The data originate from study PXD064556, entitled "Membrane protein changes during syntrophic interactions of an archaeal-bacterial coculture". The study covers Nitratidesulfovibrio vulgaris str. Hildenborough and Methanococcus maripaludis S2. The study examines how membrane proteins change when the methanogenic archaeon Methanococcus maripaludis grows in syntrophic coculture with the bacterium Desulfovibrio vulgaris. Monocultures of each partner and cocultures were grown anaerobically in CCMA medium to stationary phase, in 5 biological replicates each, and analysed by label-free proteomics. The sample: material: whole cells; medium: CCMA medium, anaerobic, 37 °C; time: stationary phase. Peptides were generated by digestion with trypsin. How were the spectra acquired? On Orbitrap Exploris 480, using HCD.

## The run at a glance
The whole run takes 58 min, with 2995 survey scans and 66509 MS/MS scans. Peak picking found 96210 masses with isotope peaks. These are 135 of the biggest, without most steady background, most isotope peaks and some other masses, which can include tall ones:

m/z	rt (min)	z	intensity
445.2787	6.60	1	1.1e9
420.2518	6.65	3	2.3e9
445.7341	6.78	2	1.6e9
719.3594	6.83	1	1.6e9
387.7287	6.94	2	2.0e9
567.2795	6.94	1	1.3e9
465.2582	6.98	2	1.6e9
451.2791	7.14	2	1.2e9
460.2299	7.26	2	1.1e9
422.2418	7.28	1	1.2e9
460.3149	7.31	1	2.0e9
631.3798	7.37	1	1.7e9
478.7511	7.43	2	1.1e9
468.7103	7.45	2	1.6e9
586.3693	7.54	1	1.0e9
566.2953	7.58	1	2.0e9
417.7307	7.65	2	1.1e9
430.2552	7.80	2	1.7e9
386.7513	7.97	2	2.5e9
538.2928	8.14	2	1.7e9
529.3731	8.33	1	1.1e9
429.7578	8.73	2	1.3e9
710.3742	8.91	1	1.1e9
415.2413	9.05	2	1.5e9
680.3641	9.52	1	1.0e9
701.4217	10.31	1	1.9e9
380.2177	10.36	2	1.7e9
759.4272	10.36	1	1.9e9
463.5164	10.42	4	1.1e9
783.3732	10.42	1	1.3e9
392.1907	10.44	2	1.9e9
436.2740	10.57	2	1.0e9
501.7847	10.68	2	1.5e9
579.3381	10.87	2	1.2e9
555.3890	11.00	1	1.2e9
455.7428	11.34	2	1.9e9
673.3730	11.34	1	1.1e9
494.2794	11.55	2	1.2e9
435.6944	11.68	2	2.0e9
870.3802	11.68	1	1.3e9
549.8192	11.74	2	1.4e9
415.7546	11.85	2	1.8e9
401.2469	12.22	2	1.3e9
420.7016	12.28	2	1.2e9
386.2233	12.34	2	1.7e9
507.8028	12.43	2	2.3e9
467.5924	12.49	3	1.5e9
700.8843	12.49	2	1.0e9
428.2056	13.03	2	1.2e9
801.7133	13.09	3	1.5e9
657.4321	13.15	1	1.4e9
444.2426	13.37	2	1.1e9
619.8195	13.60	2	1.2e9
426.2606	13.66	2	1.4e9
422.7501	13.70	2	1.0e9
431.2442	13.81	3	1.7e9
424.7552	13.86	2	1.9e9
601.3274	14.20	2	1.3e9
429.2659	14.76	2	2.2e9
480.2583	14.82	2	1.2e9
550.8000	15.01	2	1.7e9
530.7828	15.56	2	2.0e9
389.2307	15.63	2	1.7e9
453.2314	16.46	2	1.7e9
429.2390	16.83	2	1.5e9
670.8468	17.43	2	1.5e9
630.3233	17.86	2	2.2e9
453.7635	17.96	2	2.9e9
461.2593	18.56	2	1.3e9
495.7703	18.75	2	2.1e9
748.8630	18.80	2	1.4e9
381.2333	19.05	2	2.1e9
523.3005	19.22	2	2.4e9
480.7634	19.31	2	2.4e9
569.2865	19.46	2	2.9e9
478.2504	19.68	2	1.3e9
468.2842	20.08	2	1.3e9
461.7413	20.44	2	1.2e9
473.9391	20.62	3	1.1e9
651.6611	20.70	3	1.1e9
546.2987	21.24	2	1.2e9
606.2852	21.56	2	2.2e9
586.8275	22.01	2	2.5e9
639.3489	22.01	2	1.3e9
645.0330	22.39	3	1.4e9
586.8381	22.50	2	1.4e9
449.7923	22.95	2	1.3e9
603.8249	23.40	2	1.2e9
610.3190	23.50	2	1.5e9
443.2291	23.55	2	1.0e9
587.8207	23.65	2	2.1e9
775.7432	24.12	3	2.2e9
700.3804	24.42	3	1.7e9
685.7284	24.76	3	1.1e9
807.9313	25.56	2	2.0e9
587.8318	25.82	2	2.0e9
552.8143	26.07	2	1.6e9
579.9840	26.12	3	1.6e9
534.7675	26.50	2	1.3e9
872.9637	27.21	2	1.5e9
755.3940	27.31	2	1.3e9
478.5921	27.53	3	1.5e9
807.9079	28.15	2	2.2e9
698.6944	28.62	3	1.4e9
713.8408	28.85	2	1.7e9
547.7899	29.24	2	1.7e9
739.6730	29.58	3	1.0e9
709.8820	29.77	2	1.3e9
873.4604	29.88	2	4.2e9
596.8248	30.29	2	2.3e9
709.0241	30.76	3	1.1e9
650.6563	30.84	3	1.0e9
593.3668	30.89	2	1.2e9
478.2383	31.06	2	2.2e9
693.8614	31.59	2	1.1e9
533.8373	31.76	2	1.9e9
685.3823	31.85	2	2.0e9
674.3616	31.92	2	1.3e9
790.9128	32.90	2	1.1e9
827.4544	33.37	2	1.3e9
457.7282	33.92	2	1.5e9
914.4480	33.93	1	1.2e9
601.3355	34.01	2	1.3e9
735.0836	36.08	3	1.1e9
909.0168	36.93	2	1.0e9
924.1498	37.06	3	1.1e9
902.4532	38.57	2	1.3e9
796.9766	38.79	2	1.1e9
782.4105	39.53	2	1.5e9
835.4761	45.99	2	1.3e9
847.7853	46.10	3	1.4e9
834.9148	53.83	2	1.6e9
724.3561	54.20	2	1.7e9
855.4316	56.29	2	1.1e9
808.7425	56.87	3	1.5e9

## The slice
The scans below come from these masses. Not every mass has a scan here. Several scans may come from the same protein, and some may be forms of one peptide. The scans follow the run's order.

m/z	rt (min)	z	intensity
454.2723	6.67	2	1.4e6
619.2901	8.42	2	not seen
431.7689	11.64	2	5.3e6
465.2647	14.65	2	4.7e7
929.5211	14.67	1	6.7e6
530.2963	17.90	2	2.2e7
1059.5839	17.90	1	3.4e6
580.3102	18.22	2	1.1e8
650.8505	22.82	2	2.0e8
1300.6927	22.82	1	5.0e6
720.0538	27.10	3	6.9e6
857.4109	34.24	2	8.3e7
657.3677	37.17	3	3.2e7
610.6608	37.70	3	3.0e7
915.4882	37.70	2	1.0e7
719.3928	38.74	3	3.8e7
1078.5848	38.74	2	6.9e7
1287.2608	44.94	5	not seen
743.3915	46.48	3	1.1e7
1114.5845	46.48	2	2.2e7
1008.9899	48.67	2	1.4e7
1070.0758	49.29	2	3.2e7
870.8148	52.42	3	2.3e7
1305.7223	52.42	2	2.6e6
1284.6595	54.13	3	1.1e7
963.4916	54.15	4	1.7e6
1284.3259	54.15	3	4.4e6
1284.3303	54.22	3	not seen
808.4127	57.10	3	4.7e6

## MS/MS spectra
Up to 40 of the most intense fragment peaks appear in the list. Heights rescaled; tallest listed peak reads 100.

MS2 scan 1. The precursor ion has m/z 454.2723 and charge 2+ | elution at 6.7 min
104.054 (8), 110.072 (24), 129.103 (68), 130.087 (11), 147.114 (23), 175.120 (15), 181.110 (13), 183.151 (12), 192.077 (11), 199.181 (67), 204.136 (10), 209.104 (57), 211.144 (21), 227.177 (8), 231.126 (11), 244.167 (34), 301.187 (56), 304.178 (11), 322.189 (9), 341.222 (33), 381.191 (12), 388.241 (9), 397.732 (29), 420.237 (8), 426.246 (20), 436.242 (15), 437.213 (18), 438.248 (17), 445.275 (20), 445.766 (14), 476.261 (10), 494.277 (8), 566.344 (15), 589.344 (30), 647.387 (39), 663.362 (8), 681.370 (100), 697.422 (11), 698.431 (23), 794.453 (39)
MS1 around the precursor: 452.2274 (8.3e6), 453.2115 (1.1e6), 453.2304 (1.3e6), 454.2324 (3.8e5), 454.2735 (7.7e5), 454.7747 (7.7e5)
Best hit: IIDKHPGK [99%]
Source protein: CoA-binding domain-containing protein (DVU_0585, Q72EJ3, Nitratidesulfovibrio vulgaris)
Annotation:
  110.072 imm(H)
  129.103 y1-H2O+
  130.087 y1-NH3+
  147.114 y1+
  199.181 a2+
  204.136 y2+
  227.177 b2+
  301.187 y3+
  381.191 int DKH
  397.732 y7++
  420.237 y4-H2O+
  438.248 y4+
  445.275 precursor-H2O++
  445.766 precursor-NH3++
  494.277 int IDKH
  566.344 y5+
  589.344 b5-H2O+
  663.362 y6-H2O+
  681.370 y6+
  794.453 y7+

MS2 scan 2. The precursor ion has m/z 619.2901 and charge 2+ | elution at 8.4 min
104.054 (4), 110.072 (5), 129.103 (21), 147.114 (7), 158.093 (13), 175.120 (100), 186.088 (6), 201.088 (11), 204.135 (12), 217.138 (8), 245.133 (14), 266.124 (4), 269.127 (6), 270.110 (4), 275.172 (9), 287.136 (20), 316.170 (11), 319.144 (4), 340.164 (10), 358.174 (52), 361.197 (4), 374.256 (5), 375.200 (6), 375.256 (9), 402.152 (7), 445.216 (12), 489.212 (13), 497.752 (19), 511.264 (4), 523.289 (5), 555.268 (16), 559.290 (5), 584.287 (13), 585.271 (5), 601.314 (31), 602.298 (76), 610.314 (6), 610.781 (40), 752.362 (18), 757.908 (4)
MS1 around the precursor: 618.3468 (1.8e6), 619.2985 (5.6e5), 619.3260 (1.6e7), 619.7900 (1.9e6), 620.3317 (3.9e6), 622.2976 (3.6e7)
Best hit: not identified

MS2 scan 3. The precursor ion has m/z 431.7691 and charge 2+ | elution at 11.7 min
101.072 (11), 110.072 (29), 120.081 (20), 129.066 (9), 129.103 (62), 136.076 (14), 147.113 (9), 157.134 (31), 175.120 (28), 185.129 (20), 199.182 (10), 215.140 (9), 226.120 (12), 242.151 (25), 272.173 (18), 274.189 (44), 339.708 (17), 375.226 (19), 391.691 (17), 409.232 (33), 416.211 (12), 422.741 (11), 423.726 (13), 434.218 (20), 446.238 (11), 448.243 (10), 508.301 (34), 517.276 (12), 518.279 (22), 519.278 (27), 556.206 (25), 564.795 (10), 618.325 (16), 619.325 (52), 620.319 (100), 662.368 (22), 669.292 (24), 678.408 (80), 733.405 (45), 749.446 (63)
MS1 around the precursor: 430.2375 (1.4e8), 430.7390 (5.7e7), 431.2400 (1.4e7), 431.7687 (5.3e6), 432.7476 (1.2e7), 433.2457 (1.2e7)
Best hit: IAGLVHPR [99%]
Source protein: CoA-binding domain-containing protein (DVU_0585, Q72EJ3, Nitratidesulfovibrio vulgaris)
Annotation:
  110.072 imm(H)
  157.134 a2+
  175.120 y1+
  185.129 b2+
  242.151 b3+
  272.173 y2+
  339.708 y6++
  375.226 y7++
  409.232 y3+
  508.301 y4+
  678.408 y6+
  749.446 y7+

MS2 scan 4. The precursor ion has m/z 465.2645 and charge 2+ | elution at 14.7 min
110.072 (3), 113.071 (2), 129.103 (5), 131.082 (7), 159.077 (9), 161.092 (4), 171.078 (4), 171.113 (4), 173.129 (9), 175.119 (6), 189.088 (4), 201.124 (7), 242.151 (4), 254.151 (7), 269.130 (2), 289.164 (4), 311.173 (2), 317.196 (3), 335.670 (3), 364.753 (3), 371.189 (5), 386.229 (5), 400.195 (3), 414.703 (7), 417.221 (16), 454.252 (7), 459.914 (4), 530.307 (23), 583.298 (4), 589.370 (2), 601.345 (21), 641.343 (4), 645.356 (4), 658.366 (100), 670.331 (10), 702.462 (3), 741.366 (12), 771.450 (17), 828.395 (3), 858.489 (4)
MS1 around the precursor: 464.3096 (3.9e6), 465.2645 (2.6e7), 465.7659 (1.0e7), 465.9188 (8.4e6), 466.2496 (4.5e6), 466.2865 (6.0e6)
Best hit: ASLGALQNR [99%]
Source protein: Flagellin (DVU_2444, Q729A8, Nitratidesulfovibrio vulgaris)
Annotation:
  131.082 a2+
  159.077 b2+
  171.113 int LG
  173.129 int SL-CO
  175.119 y1+
  201.124 int SL
  242.151 int LQ
  254.151 b3-H2O+
  289.164 y2+
  311.173 b4-H2O+
  386.229 y7++
  400.195 y3-NH3+
  417.221 y3+
  530.307 y4+
  601.345 y5+
  641.343 y6-NH3+
  658.366 y6+
  771.450 y7+
  858.489 y8+

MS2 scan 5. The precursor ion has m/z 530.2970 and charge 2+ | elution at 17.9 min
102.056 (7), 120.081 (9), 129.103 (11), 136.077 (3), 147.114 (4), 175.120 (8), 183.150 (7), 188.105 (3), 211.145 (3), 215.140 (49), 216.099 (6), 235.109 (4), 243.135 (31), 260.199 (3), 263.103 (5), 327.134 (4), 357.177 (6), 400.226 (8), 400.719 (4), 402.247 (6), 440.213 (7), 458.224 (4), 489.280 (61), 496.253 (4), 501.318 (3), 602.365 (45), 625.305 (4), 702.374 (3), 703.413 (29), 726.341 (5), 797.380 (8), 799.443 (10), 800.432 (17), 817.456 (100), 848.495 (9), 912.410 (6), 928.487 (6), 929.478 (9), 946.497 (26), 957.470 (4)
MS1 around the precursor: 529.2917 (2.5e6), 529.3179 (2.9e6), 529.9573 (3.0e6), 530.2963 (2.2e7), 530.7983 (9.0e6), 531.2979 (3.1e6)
Best hit: LENTISNLR [99%]
Source protein: Flagellin (DVU_2444, Q729A8, Nitratidesulfovibrio vulgaris)
Annotation:
  102.056 imm(E)
  175.120 y1+
  188.105 int NT-CO
  215.140 a2+
  216.099 int NT
  243.135 b2+
  357.177 b3+
  400.226 y7-H2O++
  400.719 y7-NH3++
  402.247 y3+
  440.213 b4-H2O+
  458.224 b4+
  489.280 y4+
  602.365 y5+
  703.413 y6+
  799.443 y7-H2O+
  800.432 y7-NH3+
  817.456 y7+
  928.487 y8-H2O+
  929.478 y8-NH3+
  946.497 y8+
Probably co-isolated: FDATEYASR, 2+, precursor 530.24. Ions: b2+ 263.103, y4+ 496.253, y6+ 726.341, y7+ 797.380, y8+ 912.410

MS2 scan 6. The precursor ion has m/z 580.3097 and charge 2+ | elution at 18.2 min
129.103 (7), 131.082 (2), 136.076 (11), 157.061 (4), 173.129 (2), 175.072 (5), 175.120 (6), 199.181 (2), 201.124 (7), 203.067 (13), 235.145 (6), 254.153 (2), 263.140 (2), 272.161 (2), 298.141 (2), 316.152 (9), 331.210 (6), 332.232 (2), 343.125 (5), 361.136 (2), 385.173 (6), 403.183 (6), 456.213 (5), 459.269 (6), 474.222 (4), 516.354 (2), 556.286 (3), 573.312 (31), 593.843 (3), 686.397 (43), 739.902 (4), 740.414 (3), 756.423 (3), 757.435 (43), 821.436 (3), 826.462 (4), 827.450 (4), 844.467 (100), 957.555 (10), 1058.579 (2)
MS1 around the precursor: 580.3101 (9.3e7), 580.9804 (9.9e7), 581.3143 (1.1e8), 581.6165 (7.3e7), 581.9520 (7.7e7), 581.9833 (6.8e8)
Best hit: SDISALNQGVR [99%]
Source protein: Flagellin (DVU_2444, Q729A8, Nitratidesulfovibrio vulgaris)
Annotation:
  173.129 int IS-CO
  175.072 a2+
  175.120 y1+
  201.124 int IS
  203.067 b2+
  254.153 int ISA-H2O
  272.161 int ISA
  298.141 b3-H2O+
  316.152 b3+
  331.210 y3+
  385.173 b4-H2O+
  403.183 b4+
  456.213 b5-H2O+
  459.269 y4+
  474.222 b5+
  556.286 y5-NH3+
  573.312 y5+
  686.397 y6+
  740.414 y7-NH3+
  757.435 y7+
  826.462 y8-H2O+
  844.467 y8+
  957.555 y9+

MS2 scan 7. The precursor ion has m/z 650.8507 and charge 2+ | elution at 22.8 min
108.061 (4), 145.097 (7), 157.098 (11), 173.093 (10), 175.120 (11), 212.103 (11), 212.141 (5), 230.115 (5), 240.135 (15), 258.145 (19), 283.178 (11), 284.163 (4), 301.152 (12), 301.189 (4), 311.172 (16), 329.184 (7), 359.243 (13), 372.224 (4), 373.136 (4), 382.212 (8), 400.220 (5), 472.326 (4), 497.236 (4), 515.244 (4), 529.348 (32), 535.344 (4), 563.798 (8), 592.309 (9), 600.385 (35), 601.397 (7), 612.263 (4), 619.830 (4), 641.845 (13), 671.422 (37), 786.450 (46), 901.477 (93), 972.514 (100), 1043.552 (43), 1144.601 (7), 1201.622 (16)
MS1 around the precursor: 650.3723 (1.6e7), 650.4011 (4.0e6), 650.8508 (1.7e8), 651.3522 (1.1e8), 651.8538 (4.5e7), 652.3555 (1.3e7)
Best hit: VGTAADDAAGLAIR [99%]
Source protein: Flagellin (DVU_2444, Q729A8, Nitratidesulfovibrio vulgaris)
Annotation:
  145.097 int TA-CO
  157.098 b2+
  173.093 int TA
  175.120 y1+
  212.103 int GTA-H2O
  230.115 int GTA
  240.135 b3-H2O+
  258.145 b3+
  301.152 int GTAA
  301.189 a4+
  311.172 b4-H2O+
  329.184 b4+
  359.243 y3+
  372.224 a5+
  373.136 int AADD
  382.212 b5-H2O+
  400.220 b5+
  472.326 y4+
  497.236 b6-H2O+
  515.244 b6+
  529.348 y5+
  563.798 y12-H2O++
  592.309 y13-H2O++
  600.385 y6+
  612.263 b7-H2O+
  641.845 precursor-H2O++
  671.422 y7+
  786.450 y8+
  901.477 y9+
  972.514 y10+
  1043.552 y11+
  1144.601 y12+
  1201.622 y13+

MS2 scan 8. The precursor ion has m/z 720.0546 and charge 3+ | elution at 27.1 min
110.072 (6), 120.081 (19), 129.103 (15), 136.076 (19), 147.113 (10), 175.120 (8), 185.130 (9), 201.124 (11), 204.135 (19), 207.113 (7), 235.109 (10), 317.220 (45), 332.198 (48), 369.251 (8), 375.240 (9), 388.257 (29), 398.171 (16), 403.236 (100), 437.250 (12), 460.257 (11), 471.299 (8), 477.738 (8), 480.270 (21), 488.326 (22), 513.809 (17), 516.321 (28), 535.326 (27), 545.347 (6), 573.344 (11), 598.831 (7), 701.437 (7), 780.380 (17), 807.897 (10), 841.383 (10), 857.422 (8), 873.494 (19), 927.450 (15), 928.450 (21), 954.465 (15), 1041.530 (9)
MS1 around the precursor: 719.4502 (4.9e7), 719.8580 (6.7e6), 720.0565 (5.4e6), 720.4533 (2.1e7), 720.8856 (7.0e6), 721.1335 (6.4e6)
Best hit: GARPSNEELLAFPGDKVVMK [60%]
Source protein: CoA-binding domain-containing protein (DVU_0585, Q72EJ3, Nitratidesulfovibrio vulgaris), if the peptide is right
Annotation:
  120.081 imm(F)
  129.103 y1-H2O+
  147.113 y1+
  437.250 y8++
  477.738 b9++
  841.383 b8+
  873.494 y8+
  954.465 b9+
Probably co-isolated: AYYLFGAGDPAHR, 2+, precursor 719.35. Ions: y1+ 175.120, b2+ 235.109, b3+ 398.171, y4+ 480.270, y8+ 780.380, y9+ 927.450

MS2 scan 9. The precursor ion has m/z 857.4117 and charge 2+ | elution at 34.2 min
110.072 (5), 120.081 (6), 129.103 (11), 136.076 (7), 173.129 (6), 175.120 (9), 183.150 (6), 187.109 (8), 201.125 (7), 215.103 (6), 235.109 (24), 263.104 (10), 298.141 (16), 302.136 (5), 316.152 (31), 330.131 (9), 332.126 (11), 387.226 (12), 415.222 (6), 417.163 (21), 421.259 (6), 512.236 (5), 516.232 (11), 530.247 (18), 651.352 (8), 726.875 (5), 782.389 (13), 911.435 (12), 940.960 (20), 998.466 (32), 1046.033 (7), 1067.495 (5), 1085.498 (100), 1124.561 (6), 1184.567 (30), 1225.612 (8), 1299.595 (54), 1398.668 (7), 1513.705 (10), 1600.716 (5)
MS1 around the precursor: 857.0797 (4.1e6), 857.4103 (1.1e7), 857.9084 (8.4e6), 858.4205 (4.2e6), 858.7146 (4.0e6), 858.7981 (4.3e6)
Best hit: ISDVDVSSEMTEFVR [99%]
Source protein: Flagellin (DVU_2444, Q729A8, Nitratidesulfovibrio vulgaris)
Annotation:
  120.081 imm(F)
  173.129 a2+
  175.120 y1+
  187.109 int VS
  201.125 b2+
  215.103 int DV
  298.141 b3-H2O+
  302.136 int SDV
  316.152 b3+
  330.131 int DVD
  387.226 a4+
  415.222 b4+
  417.163 int SDVD
  421.259 y3+
  512.236 b5-H2O+
  530.247 b5+
  651.352 y5+
  782.389 y6+
  911.435 y7+
  998.466 y8+
  1067.495 y9-H2O+
  1085.498 y9+
  1184.567 y10+
  1299.595 y11+
  1398.668 y12+
  1513.705 y13+
  1600.716 y14+

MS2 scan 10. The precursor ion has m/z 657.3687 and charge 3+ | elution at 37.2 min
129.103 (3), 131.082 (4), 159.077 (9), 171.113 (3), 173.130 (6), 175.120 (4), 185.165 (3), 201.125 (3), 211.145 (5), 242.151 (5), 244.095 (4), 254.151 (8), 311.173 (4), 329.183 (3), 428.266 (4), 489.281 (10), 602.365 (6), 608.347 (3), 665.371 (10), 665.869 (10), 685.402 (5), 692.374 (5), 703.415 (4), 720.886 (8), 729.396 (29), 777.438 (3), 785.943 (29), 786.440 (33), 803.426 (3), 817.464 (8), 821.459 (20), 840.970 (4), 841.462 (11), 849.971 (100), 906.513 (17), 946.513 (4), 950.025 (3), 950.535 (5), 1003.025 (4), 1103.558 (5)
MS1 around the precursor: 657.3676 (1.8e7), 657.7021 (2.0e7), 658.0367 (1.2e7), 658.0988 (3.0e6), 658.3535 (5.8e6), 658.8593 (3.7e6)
Relative to scan 5, the neutral mass is about 910.50 Da heavier. Shared peaks include that scan's y1+, y4+, y5+, y6+ and y7+.
Best hit: ASLGALQNRLENTISNLR [99%]
Source protein: Flagellin (DVU_2444, Q729A8, Nitratidesulfovibrio vulgaris)
Annotation:
  131.082 a2+
  159.077 b2+
  171.113 int LG
  173.130 int SL-CO
  175.120 y1+
  201.125 int SL
  242.151 int LQ
  244.095 int EN
  254.151 b3-H2O+
  311.173 b4-H2O+
  329.183 b4+
  489.281 y4+
  602.365 y5+
  608.347 y10++
  665.371 y11++
  665.869 y11++ 13C
  685.402 y6-H2O+
  703.415 y6+
  720.886 y12-NH3++
  729.396 y12++
  785.943 y13++
  786.440 y13++ 13C
  817.464 y7+
  821.459 y14++
  840.970 y15-H2O++
  841.462 y15-NH3++
  849.971 y15++
  906.513 y16++
  950.025 y17++
  950.535 y17++ 13C

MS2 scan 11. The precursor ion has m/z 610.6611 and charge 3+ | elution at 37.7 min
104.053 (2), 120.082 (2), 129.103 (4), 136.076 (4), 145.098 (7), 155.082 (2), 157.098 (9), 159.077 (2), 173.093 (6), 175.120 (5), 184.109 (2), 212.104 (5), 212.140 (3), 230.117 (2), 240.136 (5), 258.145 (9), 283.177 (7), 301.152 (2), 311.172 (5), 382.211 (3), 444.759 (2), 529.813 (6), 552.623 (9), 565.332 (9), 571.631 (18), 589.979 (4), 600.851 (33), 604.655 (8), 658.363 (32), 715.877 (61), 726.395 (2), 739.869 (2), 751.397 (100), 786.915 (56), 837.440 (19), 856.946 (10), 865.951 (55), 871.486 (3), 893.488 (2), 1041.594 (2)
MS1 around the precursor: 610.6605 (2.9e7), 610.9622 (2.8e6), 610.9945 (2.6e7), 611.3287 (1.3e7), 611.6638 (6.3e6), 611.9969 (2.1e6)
Against scan 7, this peptide measures about 529.27 Da heavier. Recurring here: that scan's b2+, b3+ and y1+.
Best hit: VGTAADDAAGLAIRELMR [99%]
Source protein: Flagellin (DVU_2444, Q729A8, Nitratidesulfovibrio vulgaris)
Annotation:
  104.053 imm(M)
  129.103 a2+
  145.098 int TA-CO
  155.082 int TA-H2O
  157.098 b2+
  159.077 int GT
  173.093 int TA
  175.120 y1+
  212.104 int GTA-H2O
  230.117 int GTA
  240.136 b3-H2O+
  258.145 b3+
  301.152 int GTAA
  311.172 b4-H2O+
  382.211 b5-H2O+
  444.759 y7++
  529.813 y9++
  565.332 y10++
  600.851 y11++
  604.655 precursor-H2O+++
  658.363 y12++
  715.877 y13++
  751.397 y14++
  786.915 y15++
  837.440 y16++
  856.946 y17-H2O++
  865.951 y17++
  871.486 y7-NH3+
  1041.594 y9-NH3+

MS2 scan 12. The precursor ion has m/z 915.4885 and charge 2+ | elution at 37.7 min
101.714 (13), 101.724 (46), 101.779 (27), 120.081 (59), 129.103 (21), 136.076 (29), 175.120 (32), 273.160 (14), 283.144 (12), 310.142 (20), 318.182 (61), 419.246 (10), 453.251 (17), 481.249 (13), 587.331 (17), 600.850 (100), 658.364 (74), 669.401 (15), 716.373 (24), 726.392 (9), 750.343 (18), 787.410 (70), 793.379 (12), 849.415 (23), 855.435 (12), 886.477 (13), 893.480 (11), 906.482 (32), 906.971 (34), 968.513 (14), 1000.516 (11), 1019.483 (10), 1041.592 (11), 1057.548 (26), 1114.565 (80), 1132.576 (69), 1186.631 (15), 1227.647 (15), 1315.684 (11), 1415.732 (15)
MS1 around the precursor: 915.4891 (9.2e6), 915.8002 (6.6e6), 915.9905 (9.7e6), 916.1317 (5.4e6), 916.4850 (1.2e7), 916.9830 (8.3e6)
Same neutral mass as scan 11, at another charge and at about the same time. Shared peaks include that scan's y1+, y11++ and y12++.
Best hit: VGTAADDAAGLAIRELMR [60%]
Source protein: Flagellin (DVU_2444, Q729A8, Nitratidesulfovibrio vulgaris), if the peptide is right
Annotation:
  129.103 a2+
  175.120 y1+
  419.246 y3+
  600.850 y11++
  658.364 y12++
  906.482 precursor-H2O++
  906.971 precursor-NH3++
  1041.592 y9-NH3+
Probably co-isolated: GLFYPPDPGSQAVSTLGGNVAENAGGLR, 3+, precursor 915.46. Ions: b3+ 318.182, y7+ 716.373, y8+ 787.410, y9+ 886.477, y10+ 1000.516, y12+ 1114.565, y13+ 1227.647, y15+ 1415.732

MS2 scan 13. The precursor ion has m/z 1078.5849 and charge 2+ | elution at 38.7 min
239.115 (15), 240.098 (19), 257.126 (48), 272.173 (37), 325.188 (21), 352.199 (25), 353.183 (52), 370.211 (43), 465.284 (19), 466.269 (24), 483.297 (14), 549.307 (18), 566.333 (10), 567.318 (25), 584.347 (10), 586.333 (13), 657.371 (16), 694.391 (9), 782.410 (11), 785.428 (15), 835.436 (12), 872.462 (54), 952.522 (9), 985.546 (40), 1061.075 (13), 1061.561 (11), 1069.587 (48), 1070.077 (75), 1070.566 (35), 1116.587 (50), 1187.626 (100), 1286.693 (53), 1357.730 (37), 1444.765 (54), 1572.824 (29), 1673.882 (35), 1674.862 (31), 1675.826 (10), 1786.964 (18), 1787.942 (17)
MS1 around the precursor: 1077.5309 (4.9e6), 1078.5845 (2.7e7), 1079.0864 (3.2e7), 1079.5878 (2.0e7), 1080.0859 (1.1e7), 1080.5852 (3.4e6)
Best hit: QQILTQSAVAMLSQANSLPR [99%]
Source protein: Flagellin (DVU_2444, Q729A8, Nitratidesulfovibrio vulgaris)
Annotation:
  239.115 b2-H2O+
  240.098 b2-NH3+
  257.126 b2+
  272.173 y2+
  352.199 b3-H2O+
  353.183 b3-NH3+
  370.211 b3+
  465.284 b4-H2O+
  466.269 b4-NH3+
  483.297 b4+
  566.333 b5-H2O+
  567.318 b5-NH3+
  584.347 b5+
  586.333 y5+
  657.371 y6+
  694.391 b6-H2O+
  782.410 b7-NH3+
  785.428 y7+
  872.462 y8+
  952.522 b9-NH3+
  985.546 y9+
  1069.587 precursor-H2O++
  1070.077 precursor-NH3++
  1116.587 y10+
  1187.626 y11+
  1286.693 y12+
  1357.730 y13+
  1444.765 y14+
  1572.824 y15+
  1673.882 y16+
  1786.964 y17+

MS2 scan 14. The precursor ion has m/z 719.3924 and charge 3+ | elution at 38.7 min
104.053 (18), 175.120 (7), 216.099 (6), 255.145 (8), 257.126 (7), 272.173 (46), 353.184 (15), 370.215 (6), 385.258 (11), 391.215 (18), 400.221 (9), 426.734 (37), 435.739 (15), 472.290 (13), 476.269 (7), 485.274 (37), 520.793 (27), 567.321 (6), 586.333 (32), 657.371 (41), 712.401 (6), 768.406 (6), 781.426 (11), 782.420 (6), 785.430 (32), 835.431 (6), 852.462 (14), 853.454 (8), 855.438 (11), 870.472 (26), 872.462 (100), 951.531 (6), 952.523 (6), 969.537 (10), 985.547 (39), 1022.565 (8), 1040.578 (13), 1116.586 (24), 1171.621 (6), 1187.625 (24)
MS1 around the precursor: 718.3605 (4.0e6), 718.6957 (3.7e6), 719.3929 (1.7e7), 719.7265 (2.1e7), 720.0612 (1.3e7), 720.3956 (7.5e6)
The same neutral mass as scan 13, at another charge and at about the same time. The peaks in common include scan 13's y2+, y5+, y6+, y7+, y8+, y9+, y10+ and y11+.
Best hit: QQILTQSAVAMLSQANSLPR [99%]
Source protein: Flagellin (DVU_2444, Q729A8, Nitratidesulfovibrio vulgaris)
Annotation:
  104.053 imm(M)
  175.120 y1+
  216.099 int QS
  255.145 y2-NH3+
  257.126 b2+
  272.173 y2+
  353.184 b3-NH3+
  385.258 y3+
  400.221 int LSQA
  472.290 y4+
  567.321 b5-NH3+
  586.333 y5+
  657.371 y6+
  712.401 b6+
  768.406 y7-NH3+
  781.426 b7-H2O+
  785.430 y7+
  852.462 b8-H2O+
  855.438 y8-NH3+
  870.472 b8+
  872.462 y8+
  951.531 b9-H2O+
  952.523 b9-NH3+
  969.537 b9+
  985.547 y9+
  1022.565 b10-H2O+
  1040.578 b10+
  1116.586 y10+
  1171.621 b11+
  1187.625 y11+

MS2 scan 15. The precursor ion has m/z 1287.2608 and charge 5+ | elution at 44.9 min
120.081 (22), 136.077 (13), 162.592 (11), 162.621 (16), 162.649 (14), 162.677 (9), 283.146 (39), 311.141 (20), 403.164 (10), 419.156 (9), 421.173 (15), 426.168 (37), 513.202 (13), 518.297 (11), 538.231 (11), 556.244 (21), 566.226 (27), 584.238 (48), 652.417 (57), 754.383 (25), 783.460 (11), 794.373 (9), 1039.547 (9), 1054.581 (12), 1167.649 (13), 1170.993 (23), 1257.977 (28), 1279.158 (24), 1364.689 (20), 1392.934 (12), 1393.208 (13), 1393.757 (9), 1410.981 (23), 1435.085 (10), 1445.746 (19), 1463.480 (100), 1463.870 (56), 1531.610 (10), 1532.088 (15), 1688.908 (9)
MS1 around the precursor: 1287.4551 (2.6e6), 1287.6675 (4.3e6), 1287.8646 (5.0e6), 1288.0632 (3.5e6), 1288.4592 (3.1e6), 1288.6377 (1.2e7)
Best hit: no reliable match

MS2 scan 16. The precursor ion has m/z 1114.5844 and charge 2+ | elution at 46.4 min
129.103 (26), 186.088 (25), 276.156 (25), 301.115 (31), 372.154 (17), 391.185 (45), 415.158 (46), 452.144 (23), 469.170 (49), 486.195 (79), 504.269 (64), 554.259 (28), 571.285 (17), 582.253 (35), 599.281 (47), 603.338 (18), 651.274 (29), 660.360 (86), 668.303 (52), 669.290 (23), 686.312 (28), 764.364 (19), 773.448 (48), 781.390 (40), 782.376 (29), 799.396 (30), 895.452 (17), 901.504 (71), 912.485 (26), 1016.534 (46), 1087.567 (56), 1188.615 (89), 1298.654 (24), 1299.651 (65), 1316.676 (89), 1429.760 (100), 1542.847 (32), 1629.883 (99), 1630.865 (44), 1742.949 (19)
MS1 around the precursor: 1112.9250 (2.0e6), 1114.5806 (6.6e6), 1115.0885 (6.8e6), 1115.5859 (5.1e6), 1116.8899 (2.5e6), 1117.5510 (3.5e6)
Best hit: NANDAISLIQTADGALGVIDEK [98%]
Source protein: Flagellin (DVU_2444, Q729A8, Nitratidesulfovibrio vulgaris)
Annotation:
  129.103 y1-H2O+
  186.088 b2+
  276.156 y2+
  301.115 int AND
  372.154 int ANDA
  391.185 y3+
  415.158 b4+
  469.170 b5-NH3+
  486.195 b5+
  504.269 y4+
  571.285 a6+
  582.253 b6-NH3+
  599.281 b6+
  603.338 y5+
  660.360 y6+
  668.303 b7-H2O+
  669.290 b7-NH3+
  686.312 b7+
  773.448 y7+
  781.390 b8-H2O+
  782.376 b8-NH3+
  799.396 b8+
  895.452 b9-NH3+
  901.504 y9+
  912.485 b9+
  1016.534 y10+
  1087.567 y11+
  1188.615 y12+
  1298.654 y13-H2O+
  1299.651 y13-NH3+
  1316.676 y13+
  1429.760 y14+
  1542.847 y15+
  1629.883 y16+
  1742.949 y17+

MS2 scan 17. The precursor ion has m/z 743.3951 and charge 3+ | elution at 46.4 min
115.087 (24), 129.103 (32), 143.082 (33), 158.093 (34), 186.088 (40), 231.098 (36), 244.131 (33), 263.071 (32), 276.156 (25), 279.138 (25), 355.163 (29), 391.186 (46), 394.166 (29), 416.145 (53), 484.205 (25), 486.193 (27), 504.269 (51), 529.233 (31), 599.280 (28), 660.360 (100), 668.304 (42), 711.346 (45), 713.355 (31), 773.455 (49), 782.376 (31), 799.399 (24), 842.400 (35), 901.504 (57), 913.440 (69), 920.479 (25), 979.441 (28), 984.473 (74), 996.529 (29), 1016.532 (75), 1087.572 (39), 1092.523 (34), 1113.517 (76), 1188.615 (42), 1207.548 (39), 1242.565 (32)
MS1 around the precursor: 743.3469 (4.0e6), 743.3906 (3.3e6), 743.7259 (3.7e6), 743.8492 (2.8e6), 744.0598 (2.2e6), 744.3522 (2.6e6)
Same neutral mass as scan 16, at another charge and at about the same time. Shared peaks include scan 16's y2+, y3+, y4+, y6+, y9+, y10+, y11+ and y12+.
Best hit: NANDAISLIQTADGALGVIDEK [90%]
Source protein: Flagellin (DVU_2444, Q729A8, Nitratidesulfovibrio vulgaris)
Annotation:
  129.103 y1-H2O+
  158.093 a2+
  186.088 b2+
  276.156 y2+
  391.186 y3+
  486.193 b5+
  504.269 y4+
  599.280 b6+
  660.360 y6+
  668.304 b7-H2O+
  782.376 b8-NH3+
  799.399 b8+
  901.504 y9+
  1016.532 y10+
  1087.572 y11+
  1188.615 y12+

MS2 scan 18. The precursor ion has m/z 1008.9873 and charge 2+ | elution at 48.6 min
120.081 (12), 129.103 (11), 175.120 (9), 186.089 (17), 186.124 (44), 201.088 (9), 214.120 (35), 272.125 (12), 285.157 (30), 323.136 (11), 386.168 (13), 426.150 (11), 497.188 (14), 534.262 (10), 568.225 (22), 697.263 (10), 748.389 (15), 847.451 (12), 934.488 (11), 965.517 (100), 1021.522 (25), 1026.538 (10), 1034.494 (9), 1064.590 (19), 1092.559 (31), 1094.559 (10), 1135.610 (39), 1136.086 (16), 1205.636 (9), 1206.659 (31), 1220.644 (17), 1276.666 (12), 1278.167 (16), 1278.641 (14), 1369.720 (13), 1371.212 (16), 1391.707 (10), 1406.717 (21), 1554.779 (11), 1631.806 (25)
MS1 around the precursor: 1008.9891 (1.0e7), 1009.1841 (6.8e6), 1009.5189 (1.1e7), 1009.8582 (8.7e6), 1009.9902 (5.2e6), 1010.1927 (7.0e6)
Best hit: Q[Deamidated]AGALVAESFAEFEDLYR [35%]
Source protein: CoA-binding domain-containing protein (DVU_0585, Q72EJ3, Nitratidesulfovibrio vulgaris), if the peptide is right
Annotation:
  120.081 imm(F)
  175.120 y1+
  201.088 b2+

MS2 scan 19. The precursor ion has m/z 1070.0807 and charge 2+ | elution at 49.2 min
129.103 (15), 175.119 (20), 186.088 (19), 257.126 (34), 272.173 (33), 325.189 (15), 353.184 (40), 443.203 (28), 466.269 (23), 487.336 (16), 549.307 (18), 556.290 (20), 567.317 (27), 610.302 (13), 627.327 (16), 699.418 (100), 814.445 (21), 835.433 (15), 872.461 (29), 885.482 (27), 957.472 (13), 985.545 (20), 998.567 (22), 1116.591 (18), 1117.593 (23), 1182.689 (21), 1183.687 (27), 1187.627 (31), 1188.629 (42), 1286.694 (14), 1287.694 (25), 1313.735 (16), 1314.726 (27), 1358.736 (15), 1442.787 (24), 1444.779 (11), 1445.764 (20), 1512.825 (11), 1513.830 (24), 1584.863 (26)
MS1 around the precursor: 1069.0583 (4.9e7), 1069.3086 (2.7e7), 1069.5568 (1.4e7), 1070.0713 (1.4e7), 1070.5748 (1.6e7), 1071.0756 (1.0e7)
Relative to scan 13, the neutral mass is about 17.01 Da lighter. Recurring here: scan 13's y2+, y8+, y9+, y10+, y11+ and y12+.
Best hit: [Gln->pyro-Glu]-QQILTQSAVAMLSQANSLPR [90%]
Source protein: Flagellin (DVU_2444, Q729A8, Nitratidesulfovibrio vulgaris)
Annotation:
  175.119 y1+
  272.173 y2+
  325.189 a3+
  353.184 b3+
  466.269 b4+
  549.307 b5-H2O+
  567.317 b5+
  835.433 b8-H2O+
  872.461 y8+
  985.545 y9+
  1116.591 y10+
  1117.593 y10+ 13C
  1187.627 y11+
  1188.629 y11+ 13C
  1286.694 y12+
Probably co-isolated: NAAWLAAQMLALADPDLAKR, 2+, precursor 1070.07. Ions: b2+ 186.088, b3+ 257.126, b4+ 443.203, y4+ 487.336, b5+ 556.290, b6+ 627.327, y6+ 699.418, y7+ 814.445, y8+ 885.482, b9+ 957.472, y9+ 998.567, y11+ 1182.689, y12+ 1313.735, y14+ 1512.825

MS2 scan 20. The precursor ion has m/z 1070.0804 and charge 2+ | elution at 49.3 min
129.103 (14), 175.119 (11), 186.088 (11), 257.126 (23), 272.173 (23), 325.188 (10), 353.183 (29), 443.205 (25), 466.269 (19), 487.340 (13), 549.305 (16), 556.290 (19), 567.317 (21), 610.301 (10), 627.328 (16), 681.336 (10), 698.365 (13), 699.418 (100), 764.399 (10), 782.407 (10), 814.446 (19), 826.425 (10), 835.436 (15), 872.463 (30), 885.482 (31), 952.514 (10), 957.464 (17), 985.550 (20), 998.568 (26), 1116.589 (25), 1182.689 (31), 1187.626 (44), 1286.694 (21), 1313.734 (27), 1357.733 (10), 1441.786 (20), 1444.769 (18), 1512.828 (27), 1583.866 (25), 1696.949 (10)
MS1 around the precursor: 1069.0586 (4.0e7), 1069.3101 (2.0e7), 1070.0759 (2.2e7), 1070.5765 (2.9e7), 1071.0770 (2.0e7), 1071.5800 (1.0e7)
Best hit: no confident match

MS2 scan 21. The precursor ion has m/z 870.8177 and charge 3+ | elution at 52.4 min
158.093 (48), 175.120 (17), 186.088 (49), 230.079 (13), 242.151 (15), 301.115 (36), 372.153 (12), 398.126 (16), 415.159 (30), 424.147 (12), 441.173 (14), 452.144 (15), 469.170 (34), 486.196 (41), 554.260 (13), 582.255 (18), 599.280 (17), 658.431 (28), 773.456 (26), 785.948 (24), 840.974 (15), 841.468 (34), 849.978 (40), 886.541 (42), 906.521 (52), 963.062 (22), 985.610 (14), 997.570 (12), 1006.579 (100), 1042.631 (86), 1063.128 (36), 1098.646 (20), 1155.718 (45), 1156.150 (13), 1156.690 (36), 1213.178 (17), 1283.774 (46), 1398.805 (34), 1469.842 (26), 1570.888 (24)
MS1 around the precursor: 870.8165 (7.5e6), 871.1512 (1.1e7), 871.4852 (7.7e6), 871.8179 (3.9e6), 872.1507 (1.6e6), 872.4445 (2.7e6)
Against scan 17, the neutral mass is about 382.27 Da heavier. Shared peaks include that scan's b2+, b5+ and b6+. Moved by the same mass: scan 17's y2+ to 658.431 (y5+ here), y3+ to 773.456 (y6+ here), y4+ to 886.541 (y7+ here), y6+ to 1042.631 (y9+ here), y9+ to 1283.774 (y12+ here).
Best hit: NANDAISLIQTADGALGVIDEKLIR [99%]
Source protein: Flagellin (DVU_2444, Q729A8, Nitratidesulfovibrio vulgaris)
Annotation:
  158.093 a2+
  175.120 y1+
  186.088 b2+
  230.079 int ND
  242.151 int IQ
  301.115 int AND
  372.153 int ANDA
  415.159 b4+
  469.170 b5-NH3+
  486.196 b5+
  582.255 b6-NH3+
  599.280 b6+
  658.431 y5+
  773.456 y6+
  785.948 y15++
  840.974 y16-H2O++
  841.468 y16-NH3++
  849.978 y16++
  886.541 y7+
  906.521 y17++
  963.062 y18++
  985.610 y8+
  997.570 y19-H2O++
  1006.579 y19++
  1042.631 y9+
  1063.128 y20++
  1098.646 y21++
  1155.718 y10+
  1156.150 y22++
  1213.178 y23++
  1283.774 y12+
  1398.805 y13+
  1469.842 y14+
  1570.888 y15+

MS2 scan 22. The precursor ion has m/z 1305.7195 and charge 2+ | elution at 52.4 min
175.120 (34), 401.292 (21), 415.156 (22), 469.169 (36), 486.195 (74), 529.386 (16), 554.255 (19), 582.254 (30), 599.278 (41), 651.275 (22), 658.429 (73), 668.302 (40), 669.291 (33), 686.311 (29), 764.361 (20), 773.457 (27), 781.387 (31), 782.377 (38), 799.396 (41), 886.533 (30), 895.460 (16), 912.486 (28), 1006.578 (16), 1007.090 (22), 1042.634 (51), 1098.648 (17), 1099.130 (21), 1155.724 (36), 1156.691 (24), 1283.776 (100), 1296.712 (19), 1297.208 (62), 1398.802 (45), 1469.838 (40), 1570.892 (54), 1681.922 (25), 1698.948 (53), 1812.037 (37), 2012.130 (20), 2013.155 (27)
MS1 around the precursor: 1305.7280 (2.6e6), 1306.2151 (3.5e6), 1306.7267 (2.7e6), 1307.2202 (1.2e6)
The same neutral mass as scan 21, in a different charge state and at about the same time. The peaks in common include scan 21's y9+, y10+, y12+, y13+, y14+, y15+, y19++ and y21++.
Best hit: NANDAISLIQTADGALGVIDEKLIR [99%]
Source protein: Flagellin (DVU_2444, Q729A8, Nitratidesulfovibrio vulgaris)
Annotation:
  175.120 y1+
  401.292 y3+
  415.156 b4+
  469.169 b5-NH3+
  486.195 b5+
  529.386 y4+
  582.254 b6-NH3+
  599.278 b6+
  658.429 y5+
  668.302 b7-H2O+
  669.291 b7-NH3+
  686.311 b7+
  773.457 y6+
  781.387 b8-H2O+
  782.377 b8-NH3+
  799.396 b8+
  886.533 y7+
  895.460 b9-NH3+
  912.486 b9+
  1006.578 y19++
  1042.634 y9+
  1098.648 y21++
  1155.724 y10+
  1283.776 y12+
  1296.712 precursor-H2O++
  1297.208 precursor-NH3++
  1398.802 y13+
  1469.838 y14+
  1570.892 y15+
  1681.922 y16-NH3+
  1698.948 y16+
  1812.037 y17+
  2012.130 y19+

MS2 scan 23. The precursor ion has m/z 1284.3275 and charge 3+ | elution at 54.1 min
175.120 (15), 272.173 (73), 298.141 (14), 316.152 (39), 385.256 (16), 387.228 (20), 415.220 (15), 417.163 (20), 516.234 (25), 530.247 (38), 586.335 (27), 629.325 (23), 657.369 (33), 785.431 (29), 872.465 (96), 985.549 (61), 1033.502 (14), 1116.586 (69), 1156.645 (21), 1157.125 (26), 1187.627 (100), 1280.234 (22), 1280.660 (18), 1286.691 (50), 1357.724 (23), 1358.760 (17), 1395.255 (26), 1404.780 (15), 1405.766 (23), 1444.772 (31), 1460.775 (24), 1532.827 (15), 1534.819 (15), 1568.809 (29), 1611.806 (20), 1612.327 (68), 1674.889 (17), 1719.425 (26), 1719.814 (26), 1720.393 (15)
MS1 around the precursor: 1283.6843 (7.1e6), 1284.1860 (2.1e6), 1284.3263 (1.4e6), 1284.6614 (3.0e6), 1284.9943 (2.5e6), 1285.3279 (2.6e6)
Against scan 14, this peptide measures about 1694.81 Da heavier. Shared peaks include that scan's y3+, y5+, y6+, y7+, y8+, y9+, y10+ and y11+.
Best hit: ISDVDVSSEMTEFVRQQILTQSAVAMLSQANSLPR [99%]
Source protein: Flagellin (DVU_2444, Q729A8, Nitratidesulfovibrio vulgaris)
Annotation:
  175.120 y1+
  272.173 y2+
  298.141 b3-H2O+
  316.152 b3+
  385.256 y3+
  387.228 a4+
  415.220 b4+
  417.163 int SDVD
  530.247 b5+
  586.335 y5+
  629.325 b6+
  657.369 y6+
  785.431 y7+
  872.465 y8+
  985.549 y9+
  1116.586 y10+
  1156.645 y21++
  1187.627 y11+
  1286.691 y12+
  1357.724 y13+
  1444.772 y14+
  1611.806 y29++

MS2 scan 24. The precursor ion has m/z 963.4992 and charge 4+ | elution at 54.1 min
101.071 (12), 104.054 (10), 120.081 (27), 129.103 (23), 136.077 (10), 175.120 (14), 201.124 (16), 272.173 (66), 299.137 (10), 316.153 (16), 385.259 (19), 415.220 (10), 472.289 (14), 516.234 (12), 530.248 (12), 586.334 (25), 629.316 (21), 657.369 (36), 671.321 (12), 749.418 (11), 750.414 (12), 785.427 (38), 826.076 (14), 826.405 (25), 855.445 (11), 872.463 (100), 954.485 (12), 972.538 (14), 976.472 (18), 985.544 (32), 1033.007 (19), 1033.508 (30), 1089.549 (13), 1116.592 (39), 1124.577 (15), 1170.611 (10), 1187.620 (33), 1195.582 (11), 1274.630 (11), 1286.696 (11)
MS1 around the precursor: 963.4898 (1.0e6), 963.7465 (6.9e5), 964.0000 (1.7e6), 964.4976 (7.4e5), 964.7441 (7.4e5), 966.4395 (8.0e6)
The same neutral mass as scan 23, in a different charge state and at about the same time. The peaks in common include scan 23's y5+, y6+, y7+, y8+, y9+, y10+, y11+ and y12+.
Best hit: ISDVDVSSEMTEFVRQQILTQSAVAMLSQANSLPR [99%]
Source protein: Flagellin (DVU_2444, Q729A8, Nitratidesulfovibrio vulgaris)
Annotation:
  101.071 imm(Q)
  104.054 imm(M)
  120.081 imm(F)
  175.120 y1+
  201.124 b2+
  272.173 y2+
  316.153 b3+
  385.259 y3+
  415.220 b4+
  472.289 y4+
  530.248 b5+
  586.334 y5+
  629.316 b6+
  657.369 y6+
  785.427 y7+
  855.445 y8-NH3+
  872.463 y8+
  976.472 b17++
  985.544 y9+
  1033.007 b18++
  1033.508 b18++ 13C
  1089.549 b19++
  1116.592 y10+
  1170.611 y11-NH3+
  1187.620 y11+
  1195.582 b21-NH3++
  1274.630 b23-NH3++
  1286.696 y12+

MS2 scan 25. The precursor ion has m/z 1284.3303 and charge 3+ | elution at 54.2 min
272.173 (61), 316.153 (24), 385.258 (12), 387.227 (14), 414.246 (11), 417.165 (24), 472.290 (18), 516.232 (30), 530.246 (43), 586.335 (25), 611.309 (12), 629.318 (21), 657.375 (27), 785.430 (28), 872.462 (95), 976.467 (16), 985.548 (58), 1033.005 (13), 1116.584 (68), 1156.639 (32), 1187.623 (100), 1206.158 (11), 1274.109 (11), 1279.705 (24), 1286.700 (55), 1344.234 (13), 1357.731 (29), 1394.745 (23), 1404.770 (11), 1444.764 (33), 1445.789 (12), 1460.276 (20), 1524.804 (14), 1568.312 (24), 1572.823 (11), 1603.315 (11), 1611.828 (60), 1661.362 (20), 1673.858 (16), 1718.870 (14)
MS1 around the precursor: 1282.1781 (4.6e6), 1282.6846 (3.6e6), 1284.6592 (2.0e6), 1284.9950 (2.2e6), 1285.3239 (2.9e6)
The same neutral mass as scan 24, in a different charge state and at about the same time. The peaks in common include scan 24's y5+, y6+, y7+, y8+, y9+, y10+, y11+ and y12+.
Best hit: ISDVDVSSEMTEFVRQQILTQSAVAMLSQANSLPR [99%]
Source protein: Flagellin (DVU_2444, Q729A8, Nitratidesulfovibrio vulgaris)
Annotation:
  272.173 y2+
  316.153 b3+
  385.258 y3+
  417.165 int SDVD
  472.290 y4+
  530.246 b5+
  586.335 y5+
  611.309 b6-H2O+
  629.318 b6+
  657.375 y6+
  785.430 y7+
  872.462 y8+
  976.467 b17++
  985.548 y9+
  1033.005 b18++
  1116.584 y10+
  1156.639 y21++
  1187.623 y11+
  1206.158 y22++
  1279.705 y23++
  1286.700 y12+
  1344.234 y24++
  1357.731 y13+
  1394.745 y25++
  1444.764 y14+
  1460.276 y26++
  1524.804 y27++
  1568.312 y28++
  1572.823 y15+
  1603.315 y29-NH3++
  1611.828 y29++
  1661.362 y30++
  1673.858 y16+
  1718.870 y31++

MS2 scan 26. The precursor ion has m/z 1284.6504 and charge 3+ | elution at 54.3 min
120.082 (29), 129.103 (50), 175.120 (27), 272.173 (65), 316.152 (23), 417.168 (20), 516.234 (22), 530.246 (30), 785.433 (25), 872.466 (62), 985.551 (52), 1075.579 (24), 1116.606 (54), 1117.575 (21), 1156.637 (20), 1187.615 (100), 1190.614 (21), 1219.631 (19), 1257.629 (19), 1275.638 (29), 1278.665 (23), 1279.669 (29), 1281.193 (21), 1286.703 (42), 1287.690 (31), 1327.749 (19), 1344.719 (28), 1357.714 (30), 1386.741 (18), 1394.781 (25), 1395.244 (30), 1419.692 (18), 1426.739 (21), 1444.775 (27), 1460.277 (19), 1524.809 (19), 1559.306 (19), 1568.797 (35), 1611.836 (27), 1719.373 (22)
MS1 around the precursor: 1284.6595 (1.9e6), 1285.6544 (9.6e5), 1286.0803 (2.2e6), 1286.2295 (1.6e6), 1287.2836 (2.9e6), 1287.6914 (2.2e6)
Best hit: ISDVDVSSEMTEFVRQQ[Deamidated]ILTQSAVAMLSQANSLPR [25%]; ISDVDVSSEMTEFVRQ[Deamidated]QILTQSAVAMLSQANSLPR [25%]; ISDVDVSSEMTEFVRQQILTQ[Deamidated]SAVAMLSQANSLPR [20%]
The peaks do not settle the modification site.
Source protein: Flagellin (DVU_2444, Q729A8, Nitratidesulfovibrio vulgaris), if the peptide is right
Annotation, taking the likeliest candidate:
  120.082 imm(F)
  175.120 y1+
  272.173 y2+
  316.152 b3+
  530.246 b5+
  785.433 y7+
  872.466 y8+
  985.551 y9+
  1116.606 y10+
  1187.615 y11+
  1278.665 precursor-H2O+++
  1286.703 y12+
  1344.719 y24++
  1357.714 y13+
  1386.741 y25-NH3++
  1395.244 y25++
  1426.739 y14-H2O+
  1444.775 y14+
  1568.797 y28++
  1719.373 y31++

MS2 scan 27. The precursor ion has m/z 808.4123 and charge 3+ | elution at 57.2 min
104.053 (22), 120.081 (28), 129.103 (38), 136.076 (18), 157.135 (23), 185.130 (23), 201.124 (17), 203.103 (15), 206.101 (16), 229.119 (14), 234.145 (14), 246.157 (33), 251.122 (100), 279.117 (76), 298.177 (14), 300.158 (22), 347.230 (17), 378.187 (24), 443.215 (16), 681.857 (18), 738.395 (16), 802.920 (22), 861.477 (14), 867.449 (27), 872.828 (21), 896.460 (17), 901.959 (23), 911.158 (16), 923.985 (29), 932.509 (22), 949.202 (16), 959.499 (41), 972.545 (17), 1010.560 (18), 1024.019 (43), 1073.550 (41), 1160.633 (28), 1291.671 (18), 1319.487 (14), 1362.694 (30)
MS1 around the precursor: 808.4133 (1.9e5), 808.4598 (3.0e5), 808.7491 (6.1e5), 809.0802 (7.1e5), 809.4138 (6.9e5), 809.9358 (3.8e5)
Best hit: not identified

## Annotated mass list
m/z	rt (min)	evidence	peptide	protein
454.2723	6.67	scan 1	IIDKHPGK	CoA-binding domain-containing protein (Q72EJ3)
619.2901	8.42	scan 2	unknown	-
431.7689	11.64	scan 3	IAGLVHPR	CoA-binding domain-containing protein (Q72EJ3)
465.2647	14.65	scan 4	ASLGALQNR	Flagellin (Q729A8)
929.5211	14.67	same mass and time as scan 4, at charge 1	ASLGALQNR	Flagellin (Q729A8)
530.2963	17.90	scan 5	LENTISNLR	Flagellin (Q729A8)
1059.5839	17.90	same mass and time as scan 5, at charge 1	LENTISNLR	Flagellin (Q729A8)
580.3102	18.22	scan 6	SDISALNQGVR	Flagellin (Q729A8)
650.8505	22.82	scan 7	VGTAADDAAGLAIR	Flagellin (Q729A8)
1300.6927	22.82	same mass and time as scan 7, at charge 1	VGTAADDAAGLAIR	Flagellin (Q729A8)
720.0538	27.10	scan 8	GARPSNEELLAFPGDKVVMK (uncertain)	CoA-binding domain-containing protein (Q72EJ3), if the peptide is right
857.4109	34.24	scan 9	ISDVDVSSEMTEFVR	Flagellin (Q729A8)
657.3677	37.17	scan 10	ASLGALQNRLENTISNLR	Flagellin (Q729A8)
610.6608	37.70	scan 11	VGTAADDAAGLAIRELMR	Flagellin (Q729A8)
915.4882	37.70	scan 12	VGTAADDAAGLAIRELMR (uncertain)	Flagellin (Q729A8), if the peptide is right
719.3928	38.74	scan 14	QQILTQSAVAMLSQANSLPR	Flagellin (Q729A8)
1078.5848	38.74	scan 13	QQILTQSAVAMLSQANSLPR	Flagellin (Q729A8)
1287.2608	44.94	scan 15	unknown	-
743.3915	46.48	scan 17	NANDAISLIQTADGALGVIDEK	Flagellin (Q729A8)
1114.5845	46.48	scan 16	NANDAISLIQTADGALGVIDEK	Flagellin (Q729A8)
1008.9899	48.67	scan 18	Q[Deamidated]AGALVAESFAEFEDLYR (only a guess)	CoA-binding domain-containing protein (Q72EJ3), if the peptide is right
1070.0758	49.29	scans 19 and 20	[Gln->pyro-Glu]-QQILTQSAVAMLSQANSLPR	Flagellin (Q729A8)
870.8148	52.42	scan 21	NANDAISLIQTADGALGVIDEKLIR	Flagellin (Q729A8)
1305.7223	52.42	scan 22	NANDAISLIQTADGALGVIDEKLIR	Flagellin (Q729A8)
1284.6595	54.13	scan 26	ISDVDVSSEMTEFVRQQ[Deamidated]ILTQSAVAMLSQANSLPR (only a guess)	Flagellin (Q729A8), if the peptide is right
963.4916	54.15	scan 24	ISDVDVSSEMTEFVRQQILTQSAVAMLSQANSLPR	Flagellin (Q729A8)
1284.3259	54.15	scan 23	ISDVDVSSEMTEFVRQQILTQSAVAMLSQANSLPR	Flagellin (Q729A8)
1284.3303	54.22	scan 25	ISDVDVSSEMTEFVRQQILTQSAVAMLSQANSLPR	Flagellin (Q729A8)
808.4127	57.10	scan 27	unknown	-

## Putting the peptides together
- Scans 1 and 3: 2 peptides of CoA-binding domain-containing protein (DVU_0585, Q72EJ3, Nitratidesulfovibrio vulgaris). These scans cover residues 87-94 and 303-310 of its 797 residues. Scans 8 and 18 may belong here too.
- Scans 4, 5, 6, 7, 9, 10, 11, 13, 14, 16, 17, 19, 21, 22, 23, 24 and 25: 11 peptides of Flagellin (DVU_2444, Q729A8, Nitratidesulfovibrio vulgaris). These scans cover residues 38-91, 225-242 and 255-289 of its 297 residues. Scans 12 and 26 may belong here too.